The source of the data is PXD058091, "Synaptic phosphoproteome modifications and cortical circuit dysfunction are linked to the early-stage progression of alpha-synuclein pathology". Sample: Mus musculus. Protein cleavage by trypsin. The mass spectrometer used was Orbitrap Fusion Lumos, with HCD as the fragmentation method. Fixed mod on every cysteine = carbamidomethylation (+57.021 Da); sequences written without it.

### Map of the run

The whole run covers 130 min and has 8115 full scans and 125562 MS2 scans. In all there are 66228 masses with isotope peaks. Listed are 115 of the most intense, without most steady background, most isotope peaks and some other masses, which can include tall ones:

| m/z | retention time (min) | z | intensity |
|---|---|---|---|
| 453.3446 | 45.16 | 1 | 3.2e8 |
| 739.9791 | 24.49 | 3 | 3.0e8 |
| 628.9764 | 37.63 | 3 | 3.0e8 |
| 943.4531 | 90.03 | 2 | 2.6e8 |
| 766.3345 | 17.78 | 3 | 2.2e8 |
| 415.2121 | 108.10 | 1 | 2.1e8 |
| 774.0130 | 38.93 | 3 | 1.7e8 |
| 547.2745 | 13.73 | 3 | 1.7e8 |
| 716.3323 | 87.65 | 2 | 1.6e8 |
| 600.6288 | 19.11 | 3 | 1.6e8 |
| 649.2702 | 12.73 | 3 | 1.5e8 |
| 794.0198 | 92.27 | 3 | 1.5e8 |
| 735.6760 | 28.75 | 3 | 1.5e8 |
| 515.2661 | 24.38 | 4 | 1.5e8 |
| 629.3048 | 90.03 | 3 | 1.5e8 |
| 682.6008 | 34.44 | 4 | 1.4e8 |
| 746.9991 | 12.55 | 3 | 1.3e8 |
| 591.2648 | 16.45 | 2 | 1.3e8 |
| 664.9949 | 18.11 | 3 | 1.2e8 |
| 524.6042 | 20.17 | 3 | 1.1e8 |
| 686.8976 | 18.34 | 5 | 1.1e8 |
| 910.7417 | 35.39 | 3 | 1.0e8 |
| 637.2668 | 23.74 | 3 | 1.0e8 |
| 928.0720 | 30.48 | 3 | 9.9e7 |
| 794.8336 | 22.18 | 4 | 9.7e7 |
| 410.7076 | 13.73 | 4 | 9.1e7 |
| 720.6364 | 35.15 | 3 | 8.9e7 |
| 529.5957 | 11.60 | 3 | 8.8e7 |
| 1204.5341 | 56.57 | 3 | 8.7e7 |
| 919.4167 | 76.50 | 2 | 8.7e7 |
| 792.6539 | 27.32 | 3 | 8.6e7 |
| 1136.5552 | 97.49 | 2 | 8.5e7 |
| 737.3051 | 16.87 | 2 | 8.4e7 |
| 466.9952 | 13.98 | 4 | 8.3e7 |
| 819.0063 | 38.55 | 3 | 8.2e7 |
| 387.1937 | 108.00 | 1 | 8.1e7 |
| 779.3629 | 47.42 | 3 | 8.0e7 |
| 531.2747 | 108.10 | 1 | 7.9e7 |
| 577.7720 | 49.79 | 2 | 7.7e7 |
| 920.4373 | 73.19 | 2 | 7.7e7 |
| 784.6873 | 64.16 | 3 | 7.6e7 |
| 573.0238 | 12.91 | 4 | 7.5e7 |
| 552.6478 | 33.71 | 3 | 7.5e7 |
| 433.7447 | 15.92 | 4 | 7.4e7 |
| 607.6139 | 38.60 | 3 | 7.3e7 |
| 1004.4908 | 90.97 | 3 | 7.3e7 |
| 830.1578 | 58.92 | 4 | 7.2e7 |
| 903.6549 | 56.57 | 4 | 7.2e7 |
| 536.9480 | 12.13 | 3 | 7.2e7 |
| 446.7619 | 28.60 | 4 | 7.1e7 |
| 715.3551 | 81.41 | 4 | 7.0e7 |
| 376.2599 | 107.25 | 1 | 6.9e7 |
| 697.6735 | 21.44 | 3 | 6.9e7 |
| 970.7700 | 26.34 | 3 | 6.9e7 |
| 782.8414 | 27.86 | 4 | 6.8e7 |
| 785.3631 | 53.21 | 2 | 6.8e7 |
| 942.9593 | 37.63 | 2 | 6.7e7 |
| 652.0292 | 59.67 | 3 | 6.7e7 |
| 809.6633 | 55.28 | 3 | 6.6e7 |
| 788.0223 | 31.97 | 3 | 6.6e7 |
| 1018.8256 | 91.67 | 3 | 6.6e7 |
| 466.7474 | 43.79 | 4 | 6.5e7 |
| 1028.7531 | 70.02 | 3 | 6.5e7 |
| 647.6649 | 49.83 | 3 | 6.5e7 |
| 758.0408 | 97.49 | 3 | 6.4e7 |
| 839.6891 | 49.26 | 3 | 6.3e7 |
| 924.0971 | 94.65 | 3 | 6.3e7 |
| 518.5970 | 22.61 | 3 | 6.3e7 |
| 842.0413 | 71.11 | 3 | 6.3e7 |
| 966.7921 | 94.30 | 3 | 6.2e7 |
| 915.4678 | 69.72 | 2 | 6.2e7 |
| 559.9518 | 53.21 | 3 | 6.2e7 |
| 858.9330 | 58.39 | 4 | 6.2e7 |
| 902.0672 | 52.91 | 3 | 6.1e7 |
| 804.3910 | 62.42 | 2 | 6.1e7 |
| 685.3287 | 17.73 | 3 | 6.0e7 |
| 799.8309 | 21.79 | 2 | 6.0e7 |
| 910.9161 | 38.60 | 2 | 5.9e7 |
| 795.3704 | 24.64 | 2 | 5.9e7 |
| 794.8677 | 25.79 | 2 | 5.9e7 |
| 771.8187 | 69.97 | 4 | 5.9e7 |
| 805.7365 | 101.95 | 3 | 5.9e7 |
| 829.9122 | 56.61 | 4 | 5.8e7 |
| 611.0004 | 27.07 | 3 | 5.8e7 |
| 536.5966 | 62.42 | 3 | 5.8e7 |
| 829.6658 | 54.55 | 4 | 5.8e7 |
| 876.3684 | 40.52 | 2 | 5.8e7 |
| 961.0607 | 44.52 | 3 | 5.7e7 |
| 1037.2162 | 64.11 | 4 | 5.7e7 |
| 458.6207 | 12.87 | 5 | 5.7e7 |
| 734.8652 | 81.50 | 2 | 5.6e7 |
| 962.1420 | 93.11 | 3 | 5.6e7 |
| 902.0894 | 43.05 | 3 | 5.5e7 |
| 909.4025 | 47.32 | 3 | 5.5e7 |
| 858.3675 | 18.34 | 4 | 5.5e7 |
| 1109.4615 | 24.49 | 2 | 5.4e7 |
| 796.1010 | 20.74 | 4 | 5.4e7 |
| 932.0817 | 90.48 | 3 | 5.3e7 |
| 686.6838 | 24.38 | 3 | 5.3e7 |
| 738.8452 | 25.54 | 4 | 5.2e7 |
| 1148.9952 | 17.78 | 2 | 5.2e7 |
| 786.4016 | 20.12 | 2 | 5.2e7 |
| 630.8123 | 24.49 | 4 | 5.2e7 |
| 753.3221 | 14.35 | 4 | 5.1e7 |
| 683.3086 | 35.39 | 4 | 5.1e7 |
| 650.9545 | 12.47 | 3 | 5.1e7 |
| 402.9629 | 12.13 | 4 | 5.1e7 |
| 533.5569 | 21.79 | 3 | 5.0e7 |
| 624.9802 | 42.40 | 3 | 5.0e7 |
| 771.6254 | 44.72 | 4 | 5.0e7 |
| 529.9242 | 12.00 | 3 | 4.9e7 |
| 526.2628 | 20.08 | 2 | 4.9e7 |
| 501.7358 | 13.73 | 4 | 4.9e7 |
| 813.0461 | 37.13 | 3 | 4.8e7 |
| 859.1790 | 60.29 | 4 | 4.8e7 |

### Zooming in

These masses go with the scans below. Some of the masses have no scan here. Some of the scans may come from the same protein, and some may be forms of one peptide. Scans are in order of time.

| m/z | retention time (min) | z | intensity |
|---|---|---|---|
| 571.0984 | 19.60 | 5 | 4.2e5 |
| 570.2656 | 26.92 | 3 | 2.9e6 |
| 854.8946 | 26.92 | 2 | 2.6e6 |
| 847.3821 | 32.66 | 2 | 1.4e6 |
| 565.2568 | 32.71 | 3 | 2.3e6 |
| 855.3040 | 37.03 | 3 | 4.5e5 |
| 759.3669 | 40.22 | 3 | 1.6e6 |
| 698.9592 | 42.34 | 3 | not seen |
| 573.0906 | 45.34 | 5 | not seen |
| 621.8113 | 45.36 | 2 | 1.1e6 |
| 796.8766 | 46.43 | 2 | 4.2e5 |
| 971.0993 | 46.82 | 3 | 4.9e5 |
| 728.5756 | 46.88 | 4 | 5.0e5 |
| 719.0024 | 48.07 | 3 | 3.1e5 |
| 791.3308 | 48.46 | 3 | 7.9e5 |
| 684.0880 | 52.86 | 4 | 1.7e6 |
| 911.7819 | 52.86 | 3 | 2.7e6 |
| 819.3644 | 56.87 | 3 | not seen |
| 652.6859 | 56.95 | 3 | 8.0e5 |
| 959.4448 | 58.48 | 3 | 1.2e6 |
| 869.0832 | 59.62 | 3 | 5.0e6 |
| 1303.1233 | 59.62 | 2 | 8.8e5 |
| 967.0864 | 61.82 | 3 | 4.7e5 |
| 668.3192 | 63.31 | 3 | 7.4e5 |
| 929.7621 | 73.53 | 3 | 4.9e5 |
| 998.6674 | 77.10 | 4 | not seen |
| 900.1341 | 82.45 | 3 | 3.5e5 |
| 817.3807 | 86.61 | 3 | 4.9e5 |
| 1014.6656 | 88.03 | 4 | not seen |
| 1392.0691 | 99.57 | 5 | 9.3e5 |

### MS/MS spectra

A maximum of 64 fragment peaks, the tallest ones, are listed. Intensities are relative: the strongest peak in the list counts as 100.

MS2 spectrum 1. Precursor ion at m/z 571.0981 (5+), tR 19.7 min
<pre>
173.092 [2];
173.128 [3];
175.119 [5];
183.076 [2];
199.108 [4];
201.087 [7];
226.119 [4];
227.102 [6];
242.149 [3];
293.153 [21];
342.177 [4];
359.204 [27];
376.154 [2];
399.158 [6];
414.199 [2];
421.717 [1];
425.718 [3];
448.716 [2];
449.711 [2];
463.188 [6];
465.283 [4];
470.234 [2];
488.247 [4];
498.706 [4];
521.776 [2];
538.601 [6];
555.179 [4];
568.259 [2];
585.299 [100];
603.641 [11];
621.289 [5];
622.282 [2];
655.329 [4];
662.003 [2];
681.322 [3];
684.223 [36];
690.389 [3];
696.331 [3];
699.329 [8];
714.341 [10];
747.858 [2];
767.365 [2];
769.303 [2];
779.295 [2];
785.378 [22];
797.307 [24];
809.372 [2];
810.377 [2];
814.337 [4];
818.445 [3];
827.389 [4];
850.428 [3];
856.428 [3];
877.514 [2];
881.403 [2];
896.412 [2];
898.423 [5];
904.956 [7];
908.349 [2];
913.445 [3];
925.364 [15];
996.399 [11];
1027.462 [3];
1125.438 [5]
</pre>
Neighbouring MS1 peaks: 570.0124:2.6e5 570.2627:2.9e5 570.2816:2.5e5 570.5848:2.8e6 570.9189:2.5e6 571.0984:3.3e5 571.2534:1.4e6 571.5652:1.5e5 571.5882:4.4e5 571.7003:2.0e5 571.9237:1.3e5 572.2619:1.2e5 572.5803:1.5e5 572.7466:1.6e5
Interpretation: KPPAAPQQPQPPAPHPPQHPQNQAHR (fairly high)
Annotation: 175.119: y1 | 425.718: y7^2+ | 465.283: b5 | 603.641: y16^3+ | 655.329: y11^2+ | 690.389: b7 | 818.445: b8 | 850.428: y7 | 856.428: y15^2+ | 904.956: y16^2+

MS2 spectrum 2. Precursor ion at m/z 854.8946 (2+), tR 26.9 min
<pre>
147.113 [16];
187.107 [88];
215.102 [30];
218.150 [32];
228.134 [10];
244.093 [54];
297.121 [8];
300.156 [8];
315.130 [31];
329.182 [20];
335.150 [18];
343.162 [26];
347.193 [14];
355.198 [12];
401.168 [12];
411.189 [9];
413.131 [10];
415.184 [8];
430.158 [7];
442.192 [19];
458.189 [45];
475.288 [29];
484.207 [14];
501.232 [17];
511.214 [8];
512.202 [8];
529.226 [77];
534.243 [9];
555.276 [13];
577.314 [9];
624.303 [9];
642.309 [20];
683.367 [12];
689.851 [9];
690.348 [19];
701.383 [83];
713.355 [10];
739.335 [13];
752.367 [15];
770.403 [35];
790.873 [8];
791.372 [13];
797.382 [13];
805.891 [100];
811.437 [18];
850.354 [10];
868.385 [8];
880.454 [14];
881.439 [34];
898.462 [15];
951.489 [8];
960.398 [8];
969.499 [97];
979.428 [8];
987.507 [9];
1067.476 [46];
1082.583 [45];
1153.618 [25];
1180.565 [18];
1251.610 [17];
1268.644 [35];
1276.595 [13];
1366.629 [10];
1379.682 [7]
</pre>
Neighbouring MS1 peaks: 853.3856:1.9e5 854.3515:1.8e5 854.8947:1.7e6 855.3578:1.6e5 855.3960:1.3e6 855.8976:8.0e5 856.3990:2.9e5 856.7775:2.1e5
Interpretation: DVQDAIAQS(ph)PEKEAK (high)
Annotation: 147.113: y1 | 187.107: a2 | 215.102: b2 | 218.150: y2 | 228.134: int. VQ | 244.093: int. QD | 300.156: int. DAI | 315.130: int. QDA | 329.182: y3-18 | 343.162: b3 | 347.193: y3 | 355.198: int. PEK | 458.189: b4 | 475.288: y4 | 501.232: a5 | 511.214: b5-18 | 512.202: b5-17 | 529.226: b5 | 534.243: y9^2+ | 555.276: int. PEKEA | 577.314: y11-98^2+ | 624.303: b6-18 | 642.309: b6 | 683.367: y6-18 | 701.383: y6 | 713.355: b7 | 739.335: y13-17^2+ | 770.403: y7-98 | 797.382: y14^2+ | 868.385: y7 | 898.462: y8-98 | 969.499: y9-98 | 979.428: y8-17 | 1067.476: y9 | 1082.583: y10-98 | 1153.618: y11-98 | 1180.565: y10 | 1251.610: y11 | 1268.644: y12-98 | 1366.629: y12

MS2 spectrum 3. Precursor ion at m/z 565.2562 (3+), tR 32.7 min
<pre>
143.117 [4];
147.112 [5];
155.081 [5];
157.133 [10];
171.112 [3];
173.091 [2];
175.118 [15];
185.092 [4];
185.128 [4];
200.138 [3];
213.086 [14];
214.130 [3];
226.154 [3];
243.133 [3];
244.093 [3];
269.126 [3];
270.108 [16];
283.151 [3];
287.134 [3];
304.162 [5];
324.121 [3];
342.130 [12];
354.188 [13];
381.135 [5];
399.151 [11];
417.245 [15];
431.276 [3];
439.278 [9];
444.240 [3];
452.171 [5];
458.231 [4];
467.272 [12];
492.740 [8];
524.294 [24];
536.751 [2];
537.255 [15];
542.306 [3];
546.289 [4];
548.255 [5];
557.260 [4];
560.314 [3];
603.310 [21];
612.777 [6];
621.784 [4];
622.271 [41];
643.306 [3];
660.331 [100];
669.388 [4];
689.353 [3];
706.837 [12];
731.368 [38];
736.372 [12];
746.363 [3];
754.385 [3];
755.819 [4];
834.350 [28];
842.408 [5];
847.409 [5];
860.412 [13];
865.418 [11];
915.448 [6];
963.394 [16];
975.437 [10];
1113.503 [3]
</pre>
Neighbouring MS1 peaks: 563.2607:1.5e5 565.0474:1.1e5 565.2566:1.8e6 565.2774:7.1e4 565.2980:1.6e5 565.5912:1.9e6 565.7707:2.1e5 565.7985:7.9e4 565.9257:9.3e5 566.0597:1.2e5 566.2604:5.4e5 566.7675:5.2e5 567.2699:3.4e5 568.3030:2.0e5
Interpretation: RGS(ph)ALGPDEAGGELER (high)
Annotation: 143.117: int. LG-28 | 155.081: int. GP | 157.133: int. AL-28 | 171.112: int. LG | 175.118: y1 | 185.092: int. PD-28 | 185.128: int. AL | 213.086: int. PD | 214.130: b2 | 243.133: int. EL | 244.093: int. GGE | 270.108: int. GPD | 283.151: b3-98 | 287.134: y2-17 | 304.162: y2 | 324.121: int. PDE-18 | 342.130: int. PDE | 354.188: b4-98 | 399.151: int. GPDE | 417.245: y3 | 467.272: b5-98 | 524.294: b6-98 | 536.751: y10^2+ | 546.289: y4 | 603.310: y5 | 622.271: b6 | 643.306: y6-17 | 660.331: y6 | 731.368: y7 | 736.372: b8-98 | 834.350: b8 | 842.408: y8-18 | 860.412: y8 | 865.418: b9-98 | 963.394: b9 | 975.437: y9

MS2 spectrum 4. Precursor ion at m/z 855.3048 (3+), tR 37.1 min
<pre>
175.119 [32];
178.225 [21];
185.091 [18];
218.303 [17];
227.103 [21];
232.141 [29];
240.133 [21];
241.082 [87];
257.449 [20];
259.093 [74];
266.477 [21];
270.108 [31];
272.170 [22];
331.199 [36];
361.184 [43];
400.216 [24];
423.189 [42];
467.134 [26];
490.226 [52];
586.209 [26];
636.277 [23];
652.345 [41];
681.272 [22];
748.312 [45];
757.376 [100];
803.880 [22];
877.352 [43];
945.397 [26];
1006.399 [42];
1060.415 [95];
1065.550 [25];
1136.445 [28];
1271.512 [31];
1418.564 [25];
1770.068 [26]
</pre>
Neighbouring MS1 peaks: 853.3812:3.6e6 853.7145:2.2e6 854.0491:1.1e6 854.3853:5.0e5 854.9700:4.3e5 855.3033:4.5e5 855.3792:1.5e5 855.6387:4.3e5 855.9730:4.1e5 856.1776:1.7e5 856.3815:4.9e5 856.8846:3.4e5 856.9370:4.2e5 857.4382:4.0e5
Interpretation: unknown

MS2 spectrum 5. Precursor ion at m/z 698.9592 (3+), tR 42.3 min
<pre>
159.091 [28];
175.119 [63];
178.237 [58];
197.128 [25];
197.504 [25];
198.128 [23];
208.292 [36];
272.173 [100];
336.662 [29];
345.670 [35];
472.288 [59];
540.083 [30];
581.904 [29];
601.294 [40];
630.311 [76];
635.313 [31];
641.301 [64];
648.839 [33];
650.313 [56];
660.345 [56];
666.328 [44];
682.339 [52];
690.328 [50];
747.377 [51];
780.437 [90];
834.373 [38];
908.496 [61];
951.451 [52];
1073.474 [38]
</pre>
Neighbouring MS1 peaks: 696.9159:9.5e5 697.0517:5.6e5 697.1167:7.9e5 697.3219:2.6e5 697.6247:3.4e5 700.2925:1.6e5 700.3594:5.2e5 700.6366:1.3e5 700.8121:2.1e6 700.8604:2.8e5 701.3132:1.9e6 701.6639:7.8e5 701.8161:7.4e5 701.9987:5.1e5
Interpretation: EHSGLS(ph)PQDDSNSGMSIPR picked at isotope +1 (medium) / EHS(ph)GLSPQDDSNSGMSIPR picked at isotope +1 (very low) / EHSGLSPQDDS(ph)NSGMSIPR picked at isotope +1 (very low)
The fragments leave the site open.
Annotation (best match): 175.119: y1 | 272.173: y2 | 345.670: b7-98^2+ | 472.288: y4 | 660.345: y6 | 690.328: b7-98 | 747.377: y7

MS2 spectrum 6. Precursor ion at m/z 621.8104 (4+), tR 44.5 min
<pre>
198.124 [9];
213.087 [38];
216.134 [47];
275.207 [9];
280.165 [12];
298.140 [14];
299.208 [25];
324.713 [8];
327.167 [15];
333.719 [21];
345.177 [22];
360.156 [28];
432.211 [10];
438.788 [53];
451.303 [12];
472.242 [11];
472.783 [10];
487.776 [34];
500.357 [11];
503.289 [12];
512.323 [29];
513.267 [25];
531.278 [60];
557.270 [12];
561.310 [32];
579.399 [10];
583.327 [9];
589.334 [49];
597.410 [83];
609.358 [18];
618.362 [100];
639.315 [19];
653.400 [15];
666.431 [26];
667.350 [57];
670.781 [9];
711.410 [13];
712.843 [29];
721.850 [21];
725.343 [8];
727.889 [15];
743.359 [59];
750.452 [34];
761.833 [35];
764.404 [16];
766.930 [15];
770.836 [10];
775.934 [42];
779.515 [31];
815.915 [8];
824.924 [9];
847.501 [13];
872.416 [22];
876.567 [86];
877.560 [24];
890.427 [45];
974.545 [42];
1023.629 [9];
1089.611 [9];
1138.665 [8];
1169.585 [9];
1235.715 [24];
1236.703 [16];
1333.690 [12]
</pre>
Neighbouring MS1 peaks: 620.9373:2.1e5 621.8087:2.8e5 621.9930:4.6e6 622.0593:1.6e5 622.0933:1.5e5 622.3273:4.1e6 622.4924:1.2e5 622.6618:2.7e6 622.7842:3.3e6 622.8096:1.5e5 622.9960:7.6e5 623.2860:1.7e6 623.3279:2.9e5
Interpretation: TGIRTDS(ph)REDEISPPPPNPVVK (very low) / TGIRT(ph)DSREDEISPPPPNPVVK (very low) / T(ph)GIRTDSREDEISPPPPNPVVK (very low)
The fragments leave the site open.
Annotation (best match): 472.783: y9^2+ | 557.270: b10-98^2+ | 653.400: y6 | 670.781: b11^2+ | 721.850: b13-98^2+ | 750.452: y7 | 761.833: b13-18^2+ | 770.836: b13^2+ | 847.501: y8

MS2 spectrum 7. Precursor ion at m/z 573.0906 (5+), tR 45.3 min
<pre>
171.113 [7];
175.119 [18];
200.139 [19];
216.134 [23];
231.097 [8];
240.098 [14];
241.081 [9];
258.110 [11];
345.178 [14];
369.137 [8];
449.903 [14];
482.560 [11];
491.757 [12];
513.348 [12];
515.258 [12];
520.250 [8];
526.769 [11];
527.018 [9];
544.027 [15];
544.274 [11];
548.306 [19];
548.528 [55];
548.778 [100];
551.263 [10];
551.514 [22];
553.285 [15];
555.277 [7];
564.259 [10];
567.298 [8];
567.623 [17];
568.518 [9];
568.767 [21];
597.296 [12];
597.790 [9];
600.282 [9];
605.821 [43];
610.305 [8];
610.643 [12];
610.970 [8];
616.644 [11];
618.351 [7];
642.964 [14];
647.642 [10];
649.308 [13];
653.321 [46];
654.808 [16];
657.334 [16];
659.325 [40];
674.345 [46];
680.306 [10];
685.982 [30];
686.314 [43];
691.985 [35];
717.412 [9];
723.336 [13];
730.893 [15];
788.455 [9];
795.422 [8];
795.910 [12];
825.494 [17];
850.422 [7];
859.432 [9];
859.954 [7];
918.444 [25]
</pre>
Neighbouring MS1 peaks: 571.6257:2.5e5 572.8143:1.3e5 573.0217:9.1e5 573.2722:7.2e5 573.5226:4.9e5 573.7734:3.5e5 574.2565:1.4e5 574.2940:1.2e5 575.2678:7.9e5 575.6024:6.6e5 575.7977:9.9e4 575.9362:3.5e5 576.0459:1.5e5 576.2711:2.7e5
Interpretation: KSVY(ph)GVTDETQSQSPVHIPSQPIRK (very low) / KSVYGVTDETQSQS(ph)PVHIPSQPIRK (very low) / KSVYGVTDETQS(ph)QSPVHIPSQPIRK (very low) / KSVYGVTDET(ph)QSQSPVHIPSQPIRK (very low)
The fragments leave the site open.
Annotation (best match): 200.139: y3-17^2+ | 216.134: b2 | 513.348: y4 | 825.494: y7

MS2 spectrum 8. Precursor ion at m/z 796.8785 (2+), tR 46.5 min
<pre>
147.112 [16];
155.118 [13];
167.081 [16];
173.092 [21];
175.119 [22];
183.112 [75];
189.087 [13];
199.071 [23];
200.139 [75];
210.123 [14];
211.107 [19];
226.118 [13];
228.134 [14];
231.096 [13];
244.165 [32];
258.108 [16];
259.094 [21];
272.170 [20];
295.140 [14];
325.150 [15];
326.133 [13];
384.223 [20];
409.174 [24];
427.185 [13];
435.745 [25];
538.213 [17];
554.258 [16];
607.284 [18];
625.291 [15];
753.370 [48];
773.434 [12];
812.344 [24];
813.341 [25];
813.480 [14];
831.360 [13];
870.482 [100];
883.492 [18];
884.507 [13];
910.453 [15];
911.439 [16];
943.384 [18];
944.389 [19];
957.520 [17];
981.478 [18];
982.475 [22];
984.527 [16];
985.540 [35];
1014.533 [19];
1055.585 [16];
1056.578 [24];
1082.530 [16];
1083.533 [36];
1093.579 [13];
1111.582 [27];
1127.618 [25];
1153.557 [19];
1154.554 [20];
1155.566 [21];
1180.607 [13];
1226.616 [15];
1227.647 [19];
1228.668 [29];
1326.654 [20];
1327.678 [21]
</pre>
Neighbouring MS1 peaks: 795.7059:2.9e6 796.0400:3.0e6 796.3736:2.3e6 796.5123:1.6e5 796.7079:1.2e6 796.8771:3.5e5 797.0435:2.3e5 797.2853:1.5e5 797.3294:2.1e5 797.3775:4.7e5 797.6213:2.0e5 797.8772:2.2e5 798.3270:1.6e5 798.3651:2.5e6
Interpretation: AGSVS(ph)PGSPPYLQPR (high)
Annotation: 175.119: y1 | 272.170: y2 | 435.745: y7^2+ | 625.291: b8-98 | 773.434: y6 | 870.482: y7 | 957.520: y8 | 982.475: b11-98 | 1014.533: y9 | 1093.579: y10-18 | 1111.582: y10 | 1180.607: y11-98

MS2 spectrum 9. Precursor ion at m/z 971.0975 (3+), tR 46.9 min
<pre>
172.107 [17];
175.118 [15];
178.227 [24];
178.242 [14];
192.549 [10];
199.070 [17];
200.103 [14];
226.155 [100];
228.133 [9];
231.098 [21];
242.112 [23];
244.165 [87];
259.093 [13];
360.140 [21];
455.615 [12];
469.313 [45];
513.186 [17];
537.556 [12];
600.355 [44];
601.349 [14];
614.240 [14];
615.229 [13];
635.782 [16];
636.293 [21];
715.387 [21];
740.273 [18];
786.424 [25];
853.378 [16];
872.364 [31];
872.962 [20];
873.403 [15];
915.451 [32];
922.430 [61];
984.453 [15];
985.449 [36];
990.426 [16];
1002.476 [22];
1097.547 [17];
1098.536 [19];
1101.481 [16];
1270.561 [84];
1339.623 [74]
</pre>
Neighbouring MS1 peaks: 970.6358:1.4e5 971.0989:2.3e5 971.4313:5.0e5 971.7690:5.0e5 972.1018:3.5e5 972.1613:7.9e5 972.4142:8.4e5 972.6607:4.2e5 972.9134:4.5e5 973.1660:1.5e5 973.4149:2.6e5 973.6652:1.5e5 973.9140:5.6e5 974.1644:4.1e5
Interpretation: QADSETKEIITEEPS(ph)EEEADMPKPK (fairly high)
Annotation: 172.107: a2 | 200.103: b2 | 226.155: y2-18 | 231.098: int. ET | 244.165: y2 | 259.093: int. EE | 360.140: int. TEE | 469.313: y4 | 600.355: y5 | 614.240: b6-18 | 615.229: b6-17 | 715.387: y6 | 786.424: y7 | 872.364: b8-17 | 985.449: b9-17 | 1002.476: b9 | 1097.547: b10-18 | 1098.536: b10-17 | 1339.623: y12-98

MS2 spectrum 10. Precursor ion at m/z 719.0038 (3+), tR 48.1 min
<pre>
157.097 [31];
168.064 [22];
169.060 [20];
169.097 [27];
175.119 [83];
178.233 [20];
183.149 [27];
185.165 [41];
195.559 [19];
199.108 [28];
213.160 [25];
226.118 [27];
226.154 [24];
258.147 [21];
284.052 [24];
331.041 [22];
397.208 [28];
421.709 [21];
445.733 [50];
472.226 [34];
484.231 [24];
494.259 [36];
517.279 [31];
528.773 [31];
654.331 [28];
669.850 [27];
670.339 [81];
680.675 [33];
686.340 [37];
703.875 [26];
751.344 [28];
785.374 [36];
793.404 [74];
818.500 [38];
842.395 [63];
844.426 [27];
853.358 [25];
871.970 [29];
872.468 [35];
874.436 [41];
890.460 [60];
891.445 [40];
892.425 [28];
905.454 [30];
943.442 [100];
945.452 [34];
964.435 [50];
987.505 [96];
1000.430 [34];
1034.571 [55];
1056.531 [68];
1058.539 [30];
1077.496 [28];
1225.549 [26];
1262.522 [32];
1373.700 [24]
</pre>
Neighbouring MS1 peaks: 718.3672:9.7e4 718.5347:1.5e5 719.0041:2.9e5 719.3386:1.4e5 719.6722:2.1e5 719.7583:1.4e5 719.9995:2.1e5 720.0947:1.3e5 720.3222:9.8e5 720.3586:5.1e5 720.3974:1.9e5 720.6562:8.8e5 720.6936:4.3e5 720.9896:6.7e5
Interpretation: KSTTNPGS(ph)FVLTGMHNGQAK (very low) / KS(ph)TTNPGSFVLTGMHNGQAK (very low) / KSTT(ph)NPGSFVLTGMHNGQAK (very low) / KST(ph)TNPGSFVLTGMHNGQAK (very low)
The fragments leave the site open.
Annotation (best match): 199.108: b2-17 | 421.709: y8^2+ | 472.226: y9^2+ | 517.279: y5 | 528.773: y10^2+ | 654.331: y6 | 686.340: b7 | 751.344: b14^2+ | 785.374: y7 | 842.395: y8 | 853.358: b8 | 943.442: y9 | 1000.430: b9 | 1056.531: y10

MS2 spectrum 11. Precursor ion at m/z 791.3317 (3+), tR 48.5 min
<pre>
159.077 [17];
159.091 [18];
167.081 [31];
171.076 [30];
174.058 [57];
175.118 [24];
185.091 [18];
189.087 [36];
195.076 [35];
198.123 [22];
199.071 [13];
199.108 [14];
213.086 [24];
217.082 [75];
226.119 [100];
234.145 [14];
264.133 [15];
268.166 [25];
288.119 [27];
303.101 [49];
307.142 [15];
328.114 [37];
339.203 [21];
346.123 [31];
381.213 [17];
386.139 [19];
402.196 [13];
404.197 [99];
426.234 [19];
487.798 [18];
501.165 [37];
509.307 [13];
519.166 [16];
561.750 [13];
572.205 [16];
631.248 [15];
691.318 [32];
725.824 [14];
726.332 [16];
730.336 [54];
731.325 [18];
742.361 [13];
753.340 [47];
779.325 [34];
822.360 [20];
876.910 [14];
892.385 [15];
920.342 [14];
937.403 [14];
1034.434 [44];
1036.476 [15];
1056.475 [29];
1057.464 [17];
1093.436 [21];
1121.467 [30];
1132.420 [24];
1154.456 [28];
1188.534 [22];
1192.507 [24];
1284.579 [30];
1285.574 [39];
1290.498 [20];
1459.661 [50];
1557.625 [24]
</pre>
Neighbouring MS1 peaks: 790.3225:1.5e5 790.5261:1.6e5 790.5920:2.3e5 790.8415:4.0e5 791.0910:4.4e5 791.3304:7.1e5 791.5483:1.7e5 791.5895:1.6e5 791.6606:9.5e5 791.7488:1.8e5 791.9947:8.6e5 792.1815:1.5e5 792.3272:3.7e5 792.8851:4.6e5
Interpretation: (ac)-METDAPQPGLASPDS(ph)PHDPCK (fairly high)
Annotation: 174.058: b1 | 268.166: int. PGL | 288.119: int. TDA | 303.101: b2 | 307.142: y2 | 328.114: int. ETD-18 | 339.203: int. PGLA | 346.123: int. ETD | 386.139: b3-18 | 404.197: y3 | 426.234: int. PGLAS | 501.165: b4-18 | 519.166: b4 | 572.205: b5-18 | 730.336: y14-98^2+ | 753.340: y6 | 779.325: y14^2+ | 822.360: y7-98 | 920.342: y7 | 1034.434: y9-98 | 1121.467: y10-98 | 1132.420: y9 | 1192.507: y11-98 | 1290.498: y11 | 1459.661: y14-98 | 1557.625: y14

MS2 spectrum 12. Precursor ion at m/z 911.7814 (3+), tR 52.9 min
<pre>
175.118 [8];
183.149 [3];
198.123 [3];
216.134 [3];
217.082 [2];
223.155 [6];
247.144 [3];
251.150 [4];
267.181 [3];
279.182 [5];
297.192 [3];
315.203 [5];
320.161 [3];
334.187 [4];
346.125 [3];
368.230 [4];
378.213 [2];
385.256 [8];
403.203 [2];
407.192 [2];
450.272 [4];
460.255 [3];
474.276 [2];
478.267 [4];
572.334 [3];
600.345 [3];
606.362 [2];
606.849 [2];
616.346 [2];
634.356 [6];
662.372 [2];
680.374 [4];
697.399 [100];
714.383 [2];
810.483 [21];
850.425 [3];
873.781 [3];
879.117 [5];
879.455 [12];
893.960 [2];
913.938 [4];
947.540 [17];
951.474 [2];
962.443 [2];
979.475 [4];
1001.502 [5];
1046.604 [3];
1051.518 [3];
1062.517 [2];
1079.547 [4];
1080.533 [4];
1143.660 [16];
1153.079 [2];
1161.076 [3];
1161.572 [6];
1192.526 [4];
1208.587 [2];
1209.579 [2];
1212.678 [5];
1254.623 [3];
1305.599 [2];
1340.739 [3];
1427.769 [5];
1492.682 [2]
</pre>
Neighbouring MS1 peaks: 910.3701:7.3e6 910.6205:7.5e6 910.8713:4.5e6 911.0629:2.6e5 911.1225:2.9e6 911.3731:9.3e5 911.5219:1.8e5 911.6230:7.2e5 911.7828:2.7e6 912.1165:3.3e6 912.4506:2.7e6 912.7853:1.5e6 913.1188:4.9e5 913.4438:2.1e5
Interpretation: KSVYGVTDETQSQS(ph)PVHIPSQPIR (high)
Annotation: 175.118: y1 | 198.123: b2-18 | 216.134: b2 | 217.082: int. TD | 223.155: int. HI-28 | 251.150: int. HI | 297.192: b3-18 | 315.203: b3 | 320.161: int. VYG | 334.187: int. PVH | 346.125: int. TDE | 368.230: y3-17 | 385.256: y3 | 407.192: int. SVYG | 450.272: a4 | 460.255: b4-18 | 474.276: y8^2+ | 478.267: b4 | 572.334: y10^2+ | 600.345: y5 | 606.362: a6 | 606.849: y11-98^2+ | 616.346: b6-18 | 634.356: b6 | 680.374: y6-17 | 697.399: y6 | 714.383: y13-98^2+ | 810.483: y7 | 850.425: b8 | 879.117: p-98^3+ | 879.455: p-98^3+ isotope | 947.540: y8 | 951.474: a9 | 962.443: b17^2+ | 979.475: b9 | 1001.502: y18-98^2+ | 1046.604: y9 | 1062.517: b10-18 | 1079.547: y20-98^2+ | 1080.533: b10 | 1143.660: y10 | 1161.076: y21-98^2+ | 1161.572: y21-98^2+ isotope | 1208.587: b11 | 1212.678: y11-98 | 1340.739: y12-98 | 1427.769: y13-98 | 1492.682: b14-98

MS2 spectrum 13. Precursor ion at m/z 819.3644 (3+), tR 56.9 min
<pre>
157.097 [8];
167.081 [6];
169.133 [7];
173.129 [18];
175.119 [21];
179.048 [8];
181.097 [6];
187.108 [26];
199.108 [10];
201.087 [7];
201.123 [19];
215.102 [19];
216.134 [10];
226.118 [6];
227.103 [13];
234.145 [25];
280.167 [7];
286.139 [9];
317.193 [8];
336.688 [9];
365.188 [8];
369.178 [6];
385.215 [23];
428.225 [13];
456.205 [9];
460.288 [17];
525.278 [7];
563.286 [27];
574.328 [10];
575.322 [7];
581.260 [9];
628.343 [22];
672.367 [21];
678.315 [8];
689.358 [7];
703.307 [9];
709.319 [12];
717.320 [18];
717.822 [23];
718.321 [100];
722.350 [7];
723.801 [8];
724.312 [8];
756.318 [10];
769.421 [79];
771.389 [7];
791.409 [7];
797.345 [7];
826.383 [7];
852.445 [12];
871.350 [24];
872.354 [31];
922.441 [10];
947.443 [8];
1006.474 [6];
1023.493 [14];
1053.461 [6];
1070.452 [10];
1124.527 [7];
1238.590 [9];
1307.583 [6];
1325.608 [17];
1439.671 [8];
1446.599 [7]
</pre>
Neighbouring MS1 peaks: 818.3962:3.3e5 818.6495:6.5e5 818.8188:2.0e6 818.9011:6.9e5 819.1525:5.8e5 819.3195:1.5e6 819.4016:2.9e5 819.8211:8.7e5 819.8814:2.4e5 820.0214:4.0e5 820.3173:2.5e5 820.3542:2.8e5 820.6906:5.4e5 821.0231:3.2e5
Interpretation: KDLY(ph)ANN(deam)VMSGGTTMYPGIADR picked at isotope +1 (low) / KDLY(ph)AN(deam)NVMSGGTTMYPGIADR picked at isotope +1 (very low) / KDLY(ph)ANNVMSGGTTMYPGIADR picked at isotope +2 (very low) / KDLYANNVMS(ph)GGTTMYPGIADR picked at isotope +2 (very low)
Annotation (best match): 175.119: y1 | 181.097: y3^2+ | 216.134: a2 | 226.118: b2-18 | 227.103: b2-17 | 628.343: y6 | 791.409: y7 | 922.441: y8 | 1006.474: y9-17 | 1023.493: y9 | 1124.527: y10 | 1238.590: y12 | 1307.583: y13-18 | 1325.608: y13

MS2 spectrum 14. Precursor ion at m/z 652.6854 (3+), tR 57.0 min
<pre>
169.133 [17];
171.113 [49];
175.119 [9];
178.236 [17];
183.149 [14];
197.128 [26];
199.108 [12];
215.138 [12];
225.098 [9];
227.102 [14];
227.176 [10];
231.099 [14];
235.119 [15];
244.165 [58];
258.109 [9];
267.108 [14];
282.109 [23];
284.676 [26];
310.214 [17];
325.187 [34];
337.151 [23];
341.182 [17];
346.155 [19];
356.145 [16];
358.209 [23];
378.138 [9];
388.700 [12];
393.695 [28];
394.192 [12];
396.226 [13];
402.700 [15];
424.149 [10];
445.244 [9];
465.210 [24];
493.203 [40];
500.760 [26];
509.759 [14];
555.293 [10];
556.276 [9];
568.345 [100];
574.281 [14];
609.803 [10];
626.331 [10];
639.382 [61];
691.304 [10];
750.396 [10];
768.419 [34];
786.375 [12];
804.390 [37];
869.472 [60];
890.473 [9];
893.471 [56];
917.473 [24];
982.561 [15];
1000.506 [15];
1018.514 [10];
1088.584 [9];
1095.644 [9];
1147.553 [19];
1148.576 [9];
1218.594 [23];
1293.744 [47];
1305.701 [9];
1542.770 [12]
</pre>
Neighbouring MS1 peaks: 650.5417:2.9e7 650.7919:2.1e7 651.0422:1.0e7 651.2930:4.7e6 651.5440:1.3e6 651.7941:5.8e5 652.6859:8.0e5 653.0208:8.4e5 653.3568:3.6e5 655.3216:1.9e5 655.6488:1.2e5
Interpretation: VAPEEHPTLLTEAPLNPK (high)
Annotation: 171.113: b2 | 197.128: int. TL-18 | 199.108: int. PT | 215.138: int. TL | 227.102: int. PE | 227.176: int. LL | 231.099: int. TE | 235.119: int. HP | 244.165: y2 | 267.108: int. EH | 284.676: y5^2+ | 325.187: int. PLN | 341.182: y3-17 | 356.145: int. PEE | 358.209: y3 | 396.226: int. APLN | 465.210: int. EHPT | 493.203: int. PEEH | 568.345: y5 | 639.382: y6 | 691.304: int. PEEHPT | 768.419: y7 | 869.472: y8 | 893.471: y16^2+ | 982.561: y9 | 1095.644: y10 | 1293.744: y12

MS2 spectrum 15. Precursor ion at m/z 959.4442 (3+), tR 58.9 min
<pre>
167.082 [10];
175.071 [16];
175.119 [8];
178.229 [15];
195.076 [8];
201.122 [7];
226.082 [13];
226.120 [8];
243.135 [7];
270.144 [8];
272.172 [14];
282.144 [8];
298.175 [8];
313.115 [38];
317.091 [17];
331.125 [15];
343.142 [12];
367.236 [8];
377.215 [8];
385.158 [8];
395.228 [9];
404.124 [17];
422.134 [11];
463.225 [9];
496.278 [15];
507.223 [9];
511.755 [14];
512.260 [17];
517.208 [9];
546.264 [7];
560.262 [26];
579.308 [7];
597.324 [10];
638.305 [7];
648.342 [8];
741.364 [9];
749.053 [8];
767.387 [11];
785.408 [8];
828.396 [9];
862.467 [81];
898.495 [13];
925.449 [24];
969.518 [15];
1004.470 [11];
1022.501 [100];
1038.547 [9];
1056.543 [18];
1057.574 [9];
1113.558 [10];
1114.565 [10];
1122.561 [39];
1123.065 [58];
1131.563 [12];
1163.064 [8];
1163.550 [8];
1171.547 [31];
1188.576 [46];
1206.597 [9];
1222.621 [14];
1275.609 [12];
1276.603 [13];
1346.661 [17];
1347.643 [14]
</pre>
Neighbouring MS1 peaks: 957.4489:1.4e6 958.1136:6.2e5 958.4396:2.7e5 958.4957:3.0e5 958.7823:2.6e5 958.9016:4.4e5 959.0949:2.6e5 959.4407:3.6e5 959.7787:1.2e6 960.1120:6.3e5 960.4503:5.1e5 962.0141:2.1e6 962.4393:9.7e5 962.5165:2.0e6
Interpretation: SSCSLPPSLTTSTLASPS(ph)PPSSGHSTPR (high)
Annotation: 175.071: b2 | 175.119: y1 | 201.122: int. SL | 272.172: y2 | 282.144: int. PPS | 298.175: int. SLP | 317.091: b3-18 | 395.228: int. SLPP | 404.124: b4-18 | 422.134: b4 | 463.225: y9^2+ | 496.278: int. PPSLT | 511.755: y10^2+ | 512.260: y10^2+ isotope | 517.208: b5-18 | 546.264: y11-98^2+ | 597.324: int. PPSLTT | 638.305: y13-98^2+ | 741.364: y7 | 828.396: y8 | 925.449: y9 | 1022.501: y10 | 1122.561: y23-98^2+ | 1123.065: y23-98^2+ isotope | 1171.547: y23^2+ | 1188.576: y12-98 | 1222.621: y25-98^2+ | 1275.609: y13-98 | 1276.603: y13-98 isotope

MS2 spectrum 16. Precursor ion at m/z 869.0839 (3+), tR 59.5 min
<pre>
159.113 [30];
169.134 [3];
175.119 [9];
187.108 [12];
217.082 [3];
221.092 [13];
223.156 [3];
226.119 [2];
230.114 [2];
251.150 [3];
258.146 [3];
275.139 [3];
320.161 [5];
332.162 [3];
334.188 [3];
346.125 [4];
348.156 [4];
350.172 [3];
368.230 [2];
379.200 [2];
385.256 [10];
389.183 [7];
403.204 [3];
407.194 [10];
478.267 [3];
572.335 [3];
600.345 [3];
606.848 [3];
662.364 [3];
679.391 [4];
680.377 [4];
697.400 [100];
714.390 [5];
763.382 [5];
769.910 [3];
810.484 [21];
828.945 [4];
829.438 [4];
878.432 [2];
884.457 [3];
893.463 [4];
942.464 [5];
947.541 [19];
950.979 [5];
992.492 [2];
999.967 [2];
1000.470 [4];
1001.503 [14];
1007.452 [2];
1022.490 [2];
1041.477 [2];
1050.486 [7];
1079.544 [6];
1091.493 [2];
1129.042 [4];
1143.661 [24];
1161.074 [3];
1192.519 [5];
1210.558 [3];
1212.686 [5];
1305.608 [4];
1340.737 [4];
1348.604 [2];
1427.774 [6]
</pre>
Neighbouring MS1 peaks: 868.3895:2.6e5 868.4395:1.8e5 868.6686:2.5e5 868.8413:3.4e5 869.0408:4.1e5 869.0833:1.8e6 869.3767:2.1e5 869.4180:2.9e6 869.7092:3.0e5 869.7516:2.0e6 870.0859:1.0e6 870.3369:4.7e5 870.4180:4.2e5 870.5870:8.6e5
Compared with scan 12, the neutral mass is about 128.09 Da lighter. Shared peaks include that scan's y1, y3, y5, y6, y7, y8, y10 and y10^2+. Shifted by that mass: scan 12's b3 to 187.108 (b2 here), b4 to 350.172 (b3 here).
Interpretation: SVYGVTDETQSQS(ph)PVHIPSQPIR (high)
Annotation: 159.113: a2 | 175.119: y1 | 187.108: b2 | 217.082: int. TD | 221.092: int. YG | 223.156: int. HI-28 | 226.119: int. QP | 230.114: int. TQ | 251.150: int. HI | 258.146: int. GVT | 320.161: int. VYG | 332.162: b3-18 | 334.188: int. PVH | 346.125: int. TDE | 350.172: b3 | 368.230: y3-17 | 379.200: a4 | 385.256: y3 | 389.183: b4-18 | 407.194: b4 | 572.335: y10^2+ | 600.345: y5 | 606.848: y11-98^2+ | 679.391: y6-18 | 680.377: y6-17 | 697.400: y6 | 714.390: y13-98^2+ | 763.382: y13^2+ | 810.484: y7 | 828.945: y15-98^2+ | 893.463: y16-98^2+ | 942.464: y16^2+ | 947.541: y8 | 950.979: y17-98^2+ | 999.967: y17^2+ | 1000.470: y17^2+ isotope | 1001.503: y18-98^2+ | 1041.477: y18-18^2+ | 1050.486: y18^2+ | 1079.544: y20-98^2+ | 1143.661: y10 | 1161.074: y21-98^2+ | 1212.686: y11-98 | 1340.737: y12-98 | 1427.774: y13-98

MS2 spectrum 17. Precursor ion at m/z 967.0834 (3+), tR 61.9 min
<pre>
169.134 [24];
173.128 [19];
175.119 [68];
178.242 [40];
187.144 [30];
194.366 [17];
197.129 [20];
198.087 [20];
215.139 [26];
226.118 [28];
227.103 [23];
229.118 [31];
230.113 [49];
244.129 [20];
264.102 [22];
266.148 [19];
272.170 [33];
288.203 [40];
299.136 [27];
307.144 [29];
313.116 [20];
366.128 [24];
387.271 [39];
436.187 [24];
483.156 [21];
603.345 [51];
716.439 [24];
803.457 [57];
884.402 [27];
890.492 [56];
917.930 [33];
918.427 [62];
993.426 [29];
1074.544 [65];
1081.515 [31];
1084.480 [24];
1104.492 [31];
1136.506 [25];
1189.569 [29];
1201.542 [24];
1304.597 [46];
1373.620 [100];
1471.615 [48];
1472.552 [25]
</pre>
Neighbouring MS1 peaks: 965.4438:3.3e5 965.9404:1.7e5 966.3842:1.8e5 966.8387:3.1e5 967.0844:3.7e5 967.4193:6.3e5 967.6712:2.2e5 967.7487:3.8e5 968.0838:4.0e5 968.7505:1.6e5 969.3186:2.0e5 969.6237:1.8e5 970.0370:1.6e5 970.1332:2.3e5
Interpretation: LTSNQSQGSALDKS(ph)DDS(ph)DSSLSEVLR (low) / LTSNQSQGS(ph)ALDKSDDS(ph)DSSLSEVLR (very low) / LTSNQS(ph)QGSALDKSDDS(ph)DSSLSEVLR (very low) / LTS(ph)NQSQGSALDKSDDS(ph)DSSLSEVLR (very low)
The fragments leave the site open.
Annotation (best match): 175.119: y1 | 187.144: a2 | 197.129: b2-18 | 215.139: b2 | 229.118: int. LD | 244.129: int. DK | 288.203: y2 | 387.271: y3 | 603.345: y5 | 803.457: y7 | 890.492: y8 | 1074.544: y10-98 | 1189.569: y11-98 | 1304.597: y12-98

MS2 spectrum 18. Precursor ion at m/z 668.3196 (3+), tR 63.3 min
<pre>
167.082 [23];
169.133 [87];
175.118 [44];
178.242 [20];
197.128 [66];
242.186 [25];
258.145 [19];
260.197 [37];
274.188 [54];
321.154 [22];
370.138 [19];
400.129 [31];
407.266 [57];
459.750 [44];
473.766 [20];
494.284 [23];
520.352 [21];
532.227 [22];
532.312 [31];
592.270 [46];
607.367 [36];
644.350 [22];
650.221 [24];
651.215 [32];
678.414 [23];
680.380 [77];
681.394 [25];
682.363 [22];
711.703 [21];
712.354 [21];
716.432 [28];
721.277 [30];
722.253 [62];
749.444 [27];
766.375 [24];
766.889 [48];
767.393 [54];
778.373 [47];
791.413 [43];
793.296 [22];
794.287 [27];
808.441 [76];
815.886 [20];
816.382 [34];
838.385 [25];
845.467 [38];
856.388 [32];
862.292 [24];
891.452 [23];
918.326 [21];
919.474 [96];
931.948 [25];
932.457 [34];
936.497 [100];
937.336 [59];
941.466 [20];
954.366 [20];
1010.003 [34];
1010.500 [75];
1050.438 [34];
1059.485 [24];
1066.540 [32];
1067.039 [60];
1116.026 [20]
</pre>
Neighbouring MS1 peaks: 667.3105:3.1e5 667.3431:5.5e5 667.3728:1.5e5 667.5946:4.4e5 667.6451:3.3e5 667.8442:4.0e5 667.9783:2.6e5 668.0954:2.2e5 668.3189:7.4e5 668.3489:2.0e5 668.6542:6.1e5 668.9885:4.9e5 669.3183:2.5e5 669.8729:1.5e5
Interpretation: QRS(ph)SEAASGIQQCLFLK (low) / QRSS(ph)EAASGIQQCLFLK (low)
The fragments leave the site open.
Annotation (best match): 242.186: y2-18 | 258.145: int. SGI | 260.197: y2 | 321.154: b6-98^2+ | 370.138: b6^2+ | 407.266: y3 | 520.352: y4 | 651.215: b5-17 | 680.380: y5 | 722.253: b6-17 | 767.393: y14-18^2+ | 791.413: y6-17 | 793.296: b7-17 | 808.441: y6 | 856.388: b9-98 | 919.474: y7-17 | 936.497: y7 | 937.336: b9-17 | 954.366: b9 | 1050.438: b10-17

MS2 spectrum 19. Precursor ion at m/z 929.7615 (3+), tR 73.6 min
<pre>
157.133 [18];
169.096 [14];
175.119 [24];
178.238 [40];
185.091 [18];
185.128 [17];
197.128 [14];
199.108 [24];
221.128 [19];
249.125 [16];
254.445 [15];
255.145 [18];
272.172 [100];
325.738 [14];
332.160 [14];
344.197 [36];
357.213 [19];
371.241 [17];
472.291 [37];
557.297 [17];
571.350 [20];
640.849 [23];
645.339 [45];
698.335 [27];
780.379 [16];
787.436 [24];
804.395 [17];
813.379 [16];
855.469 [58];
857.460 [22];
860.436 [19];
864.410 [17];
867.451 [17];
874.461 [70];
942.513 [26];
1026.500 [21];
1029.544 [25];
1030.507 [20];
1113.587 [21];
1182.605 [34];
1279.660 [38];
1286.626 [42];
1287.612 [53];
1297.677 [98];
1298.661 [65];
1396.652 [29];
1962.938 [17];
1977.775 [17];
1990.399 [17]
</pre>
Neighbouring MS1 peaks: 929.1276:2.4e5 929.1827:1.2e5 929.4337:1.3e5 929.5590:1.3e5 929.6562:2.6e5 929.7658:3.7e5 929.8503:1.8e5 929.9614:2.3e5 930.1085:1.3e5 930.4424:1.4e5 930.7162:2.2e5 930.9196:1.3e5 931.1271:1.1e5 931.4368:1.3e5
Interpretation: ALATPSTPPNSPAQS(ph)PCSSPLPFEPR picked at isotope +1 (very low) / ALATPS(ph)TPPN(deam)SPAQSPCSSPLPFEPR (very low) / ALATPSTPPNS(ph)PAQSPCSSPLPFEPR picked at isotope +1 (very low) / ALATPST(ph)PPNSPAQSPCSSPLPFEPR picked at isotope +1 (very low)
Annotation (best match): 157.133: a2 | 175.119: y1 | 185.128: b2 | 255.145: y2-17 | 272.172: y2 | 357.213: b4 | 645.339: y5 | 855.469: y7 | 942.513: y8 | 1029.544: y9 | 1286.626: y11

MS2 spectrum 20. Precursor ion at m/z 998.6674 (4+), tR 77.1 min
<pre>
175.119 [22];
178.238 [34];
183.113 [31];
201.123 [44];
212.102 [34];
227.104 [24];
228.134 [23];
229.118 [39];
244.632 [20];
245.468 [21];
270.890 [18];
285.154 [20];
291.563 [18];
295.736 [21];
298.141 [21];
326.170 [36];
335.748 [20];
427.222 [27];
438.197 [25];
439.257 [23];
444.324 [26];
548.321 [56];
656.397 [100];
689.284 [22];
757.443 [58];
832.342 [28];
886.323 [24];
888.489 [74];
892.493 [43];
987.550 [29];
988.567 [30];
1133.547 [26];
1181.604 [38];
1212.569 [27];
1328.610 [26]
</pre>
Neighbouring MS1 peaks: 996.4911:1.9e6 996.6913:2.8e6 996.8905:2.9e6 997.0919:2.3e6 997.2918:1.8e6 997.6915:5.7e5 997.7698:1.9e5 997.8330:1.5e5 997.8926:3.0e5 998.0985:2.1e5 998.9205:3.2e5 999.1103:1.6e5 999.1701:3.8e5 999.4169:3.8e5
Interpretation: IDEPNT(ph)PYHNM(ox)IGDDEDAYSDSEGNEVMTPDILAK (very low) / IDEPNTPYHNM(ox)IGDDEDAY(ph)SDSEGNEVMTPDILAK (very low) / IDEPNTPY(ph)HNM(ox)IGDDEDAYSDSEGNEVMTPDILAK (very low) / IDEPNTPYHNM(ox)IGDDEDAYSDS(ph)EGNEVMTPDILAK (very low)
The fragments leave the site open.
Annotation (best match): 201.123: a2 | 229.118: b2 | 326.170: int. PDI | 439.257: int. PDIL | 444.324: y4 | 656.397: y6 | 757.443: y7 | 888.489: y8 | 987.550: y9

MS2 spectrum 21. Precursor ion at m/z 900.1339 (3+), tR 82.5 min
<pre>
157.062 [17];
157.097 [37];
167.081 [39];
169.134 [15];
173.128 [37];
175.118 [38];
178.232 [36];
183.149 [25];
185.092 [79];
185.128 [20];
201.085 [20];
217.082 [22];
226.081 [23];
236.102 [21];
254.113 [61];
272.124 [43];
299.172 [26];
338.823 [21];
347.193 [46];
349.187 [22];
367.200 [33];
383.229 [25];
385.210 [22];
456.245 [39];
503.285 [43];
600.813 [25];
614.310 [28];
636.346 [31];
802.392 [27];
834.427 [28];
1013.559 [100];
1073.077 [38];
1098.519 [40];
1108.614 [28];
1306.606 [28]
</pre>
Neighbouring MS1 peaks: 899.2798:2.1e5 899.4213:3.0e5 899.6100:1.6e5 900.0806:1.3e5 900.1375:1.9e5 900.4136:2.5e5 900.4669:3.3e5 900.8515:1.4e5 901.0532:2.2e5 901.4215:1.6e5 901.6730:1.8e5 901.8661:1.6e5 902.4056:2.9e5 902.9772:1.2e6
Interpretation: SPSLAPTQRLS(ph)PGEALPSVVQGVAEK (fairly high) / SPSLAPT(ph)QRLSPGEALPSVVQGVAEK (very low)
The fragments leave the site open.
Annotation (best match): 157.097: a2 | 167.081: b2-18 | 185.092: b2 | 185.128: int. LA | 201.085: int. EA | 254.113: b3-18 | 272.124: b3 | 347.193: y3 | 367.200: b4-18 | 383.229: int. LAPT | 385.210: b4 | 456.245: b5 | 503.285: y5 | 614.310: y6-17 | 1013.559: y10 | 1073.077: y21-98^2+ | 1108.614: y22-98^2+

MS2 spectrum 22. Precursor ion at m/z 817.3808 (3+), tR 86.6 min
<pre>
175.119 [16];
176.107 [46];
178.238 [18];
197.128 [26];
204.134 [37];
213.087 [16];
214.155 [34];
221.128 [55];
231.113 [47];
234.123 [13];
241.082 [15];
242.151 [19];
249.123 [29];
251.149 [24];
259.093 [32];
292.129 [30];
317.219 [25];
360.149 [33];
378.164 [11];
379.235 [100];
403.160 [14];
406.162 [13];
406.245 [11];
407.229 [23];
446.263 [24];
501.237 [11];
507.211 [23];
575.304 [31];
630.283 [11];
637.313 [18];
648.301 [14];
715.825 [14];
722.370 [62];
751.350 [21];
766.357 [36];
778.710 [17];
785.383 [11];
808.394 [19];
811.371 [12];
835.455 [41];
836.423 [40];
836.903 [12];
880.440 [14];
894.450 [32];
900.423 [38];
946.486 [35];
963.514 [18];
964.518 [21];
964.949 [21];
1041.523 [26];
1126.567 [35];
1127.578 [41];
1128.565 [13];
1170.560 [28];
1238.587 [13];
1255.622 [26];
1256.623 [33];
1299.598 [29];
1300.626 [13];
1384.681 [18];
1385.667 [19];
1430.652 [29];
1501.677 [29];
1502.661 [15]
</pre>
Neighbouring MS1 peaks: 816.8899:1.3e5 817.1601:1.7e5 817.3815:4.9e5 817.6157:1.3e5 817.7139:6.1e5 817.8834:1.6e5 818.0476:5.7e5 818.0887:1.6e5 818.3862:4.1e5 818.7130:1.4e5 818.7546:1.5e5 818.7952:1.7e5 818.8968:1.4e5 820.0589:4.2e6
Interpretation: QLS(ph)LEGAGLAMEEFKENTSSTK (high)
Annotation: 214.155: a2 | 242.151: b2 | 406.162: int. EEF | 637.313: y6 | 715.825: y12^2+ | 751.350: y13^2+ | 766.357: y7 | 811.371: p-18^3+ | 894.450: y8 | 900.423: y17^2+ | 964.949: y18^2+ | 1041.523: y9 | 1170.560: y10 | 1299.598: y11 | 1430.652: y12 | 1501.677: y13
Probably mixed in: FTEEYQLFEELGK, 2+, precursor 816.89. Ions: 204.134: y2 | 249.123: b2 | 317.219: y3 | 378.164: b3 | 446.263: y4 | 507.211: b4 | 575.304: y5 | 722.370: y6 | 835.455: y7 | 963.514: y8 | 1255.622: y10

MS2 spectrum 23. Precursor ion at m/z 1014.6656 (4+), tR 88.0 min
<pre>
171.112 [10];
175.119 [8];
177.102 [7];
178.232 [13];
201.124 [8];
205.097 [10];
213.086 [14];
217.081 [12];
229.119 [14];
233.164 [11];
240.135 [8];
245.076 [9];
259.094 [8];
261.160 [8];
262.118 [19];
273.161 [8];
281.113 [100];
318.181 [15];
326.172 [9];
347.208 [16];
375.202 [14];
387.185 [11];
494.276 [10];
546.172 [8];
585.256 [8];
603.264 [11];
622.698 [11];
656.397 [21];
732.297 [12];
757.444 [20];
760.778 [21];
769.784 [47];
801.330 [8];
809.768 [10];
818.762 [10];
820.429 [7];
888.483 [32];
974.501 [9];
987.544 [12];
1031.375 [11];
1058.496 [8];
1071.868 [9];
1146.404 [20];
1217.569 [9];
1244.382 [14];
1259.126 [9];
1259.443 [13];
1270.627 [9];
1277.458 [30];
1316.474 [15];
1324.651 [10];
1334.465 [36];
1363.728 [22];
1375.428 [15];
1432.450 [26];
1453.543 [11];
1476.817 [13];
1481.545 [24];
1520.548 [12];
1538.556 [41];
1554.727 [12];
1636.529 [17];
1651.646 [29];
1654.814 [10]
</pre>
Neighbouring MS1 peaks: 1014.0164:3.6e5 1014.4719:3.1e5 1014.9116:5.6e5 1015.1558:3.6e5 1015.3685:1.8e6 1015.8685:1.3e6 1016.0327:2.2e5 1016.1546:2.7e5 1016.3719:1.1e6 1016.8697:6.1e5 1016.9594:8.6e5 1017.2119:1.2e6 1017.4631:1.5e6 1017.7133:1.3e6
Interpretation: IDEPNT(ph)PYHNMIGDDEDAYS(ph)DSEGNEVMTPDILAK (very low) / IDEPNT(ph)PYHNMIGDDEDAYSDS(ph)EGNEVMTPDILAK (very low) / IDEPNT(ph)PYHNMIGDDEDAY(ph)SDSEGNEVMTPDILAK (very low) / IDEPNT(ph)PY(ph)HNMIGDDEDAYSDSEGNEVMTPDILAK (very low)
The fragments leave the site open.
Annotation (best match): 201.124: a2 | 229.119: b2 | 494.276: y9^2+ | 656.397: y6 | 757.444: y7 | 888.483: y8 | 987.544: y9 | 1270.627: y12-17 | 1651.646: b29-98^2+

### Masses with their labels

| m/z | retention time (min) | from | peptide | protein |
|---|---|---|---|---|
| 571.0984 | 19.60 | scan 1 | KPPAAPQQPQPPAPHPPQHPQNQAHR | Ckap4 |
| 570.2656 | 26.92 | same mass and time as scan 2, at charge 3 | DVQDAIAQS(ph)PEKEAK | Sltm |
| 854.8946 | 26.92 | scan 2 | DVQDAIAQS(ph)PEKEAK | Sltm |
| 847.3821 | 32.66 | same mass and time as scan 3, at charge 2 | RGS(ph)ALGPDEAGGELER | Ppfia3 |
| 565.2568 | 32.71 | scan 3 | RGS(ph)ALGPDEAGGELER | Ppfia3 |
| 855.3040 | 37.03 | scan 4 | unlabelled | - |
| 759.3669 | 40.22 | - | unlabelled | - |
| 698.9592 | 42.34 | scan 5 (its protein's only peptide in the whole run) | EHSGLS(ph)PQDDSNSGMSIPR picked at isotope +1 (site uncertain) | Ncoa1 (rests on one peptide) |
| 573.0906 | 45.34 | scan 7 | KSVY(ph)GVTDETQSQSPVHIPSQPIRK (only a guess) | Rgs6, if the peptide is right |
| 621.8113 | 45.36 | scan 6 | TGIRTDS(ph)REDEISPPPPNPVVK (site uncertain) | Prkar1a |
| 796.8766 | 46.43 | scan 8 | AGSVS(ph)PGSPPYLQPR | Tns2 |
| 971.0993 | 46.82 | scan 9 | QADSETKEIITEEPS(ph)EEEADMPKPK | Ddx21 |
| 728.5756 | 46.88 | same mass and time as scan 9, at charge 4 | QADSETKEIITEEPS(ph)EEEADMPKPK | Ddx21 |
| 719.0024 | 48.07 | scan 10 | KSTTNPGS(ph)FVLTGMHNGQAK (site uncertain) | Shc3 |
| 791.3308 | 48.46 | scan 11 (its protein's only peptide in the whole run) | (ac)-METDAPQPGLASPDS(ph)PHDPCK | Msi1 (rests on one peptide) |
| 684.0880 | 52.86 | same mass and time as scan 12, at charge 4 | KSVYGVTDETQSQS(ph)PVHIPSQPIR | Rgs6 |
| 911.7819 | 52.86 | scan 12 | KSVYGVTDETQSQS(ph)PVHIPSQPIR | Rgs6 |
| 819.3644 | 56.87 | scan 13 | KDLY(ph)ANN(deam)VMSGGTTMYPGIADR picked at isotope +1 (modification uncertain) | Acta1 |
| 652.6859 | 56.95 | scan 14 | VAPEEHPTLLTEAPLNPK | Acta1 (or a close relative) |
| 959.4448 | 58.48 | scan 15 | SSCSLPPSLTTSTLASPS(ph)PPSSGHSTPR | Ppfia3 |
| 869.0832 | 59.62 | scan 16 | SVYGVTDETQSQS(ph)PVHIPSQPIR | Rgs6 |
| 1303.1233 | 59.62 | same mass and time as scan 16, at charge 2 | SVYGVTDETQSQS(ph)PVHIPSQPIR | Rgs6 |
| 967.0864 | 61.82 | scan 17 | LTSNQSQGSALDKS(ph)DDS(ph)DSSLSEVLR (site uncertain) | Kif21b |
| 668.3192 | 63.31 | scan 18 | QRS(ph)SEAASGIQQCLFLK (site uncertain) | Trim32 |
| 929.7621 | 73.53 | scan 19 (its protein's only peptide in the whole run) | ALATPSTPPNSPAQS(ph)PCSSPLPFEPR picked at isotope +1 (only a guess) | Trak2, if the peptide is right (rests on one peptide) |
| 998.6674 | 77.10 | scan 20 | IDEPNT(ph)PYHNM(ox)IGDDEDAYSDSEGNEVMTPDILAK (only a guess) | Ppp1r2, if the peptide is right |
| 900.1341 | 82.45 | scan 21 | SPSLAPTQRLS(ph)PGEALPSVVQGVAEK (site uncertain) | Tns2 |
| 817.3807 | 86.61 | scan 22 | QLS(ph)LEGAGLAMEEFKENTSSTK | Synrg |
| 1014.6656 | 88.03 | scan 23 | IDEPNT(ph)PYHNMIGDDEDAYS(ph)DSEGNEVMTPDILAK (only a guess) | Ppp1r2, if the peptide is right |
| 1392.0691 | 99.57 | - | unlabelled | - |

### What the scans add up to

- Scans 3 and 15: 2 peptides of Liprin-alpha-3 (Ppfia3, P60469). These scans cover residues 15-30 and 651-678 of its 1194 residues.
- Scans 8 and 21: 2 peptides of Tensin-2 (Tns2, Q8CGB6). These scans cover residues 828-842 and 931-956 of its 1400 residues.
- Scans 12 and 16: 2 peptides of Regulator of G-protein signaling 6 (Rgs6, Q9Z2H2). These scans cover residues 231-254 of its 472 residues. Scan 7 may belong here too.
- Scans 13 and 14: 2 peptides of Actin, alpha skeletal muscle (Acta1, P68134). These scans cover residues 98-115 and 293-314 of its 377 residues. 1 of the peptides could also come from a close relative.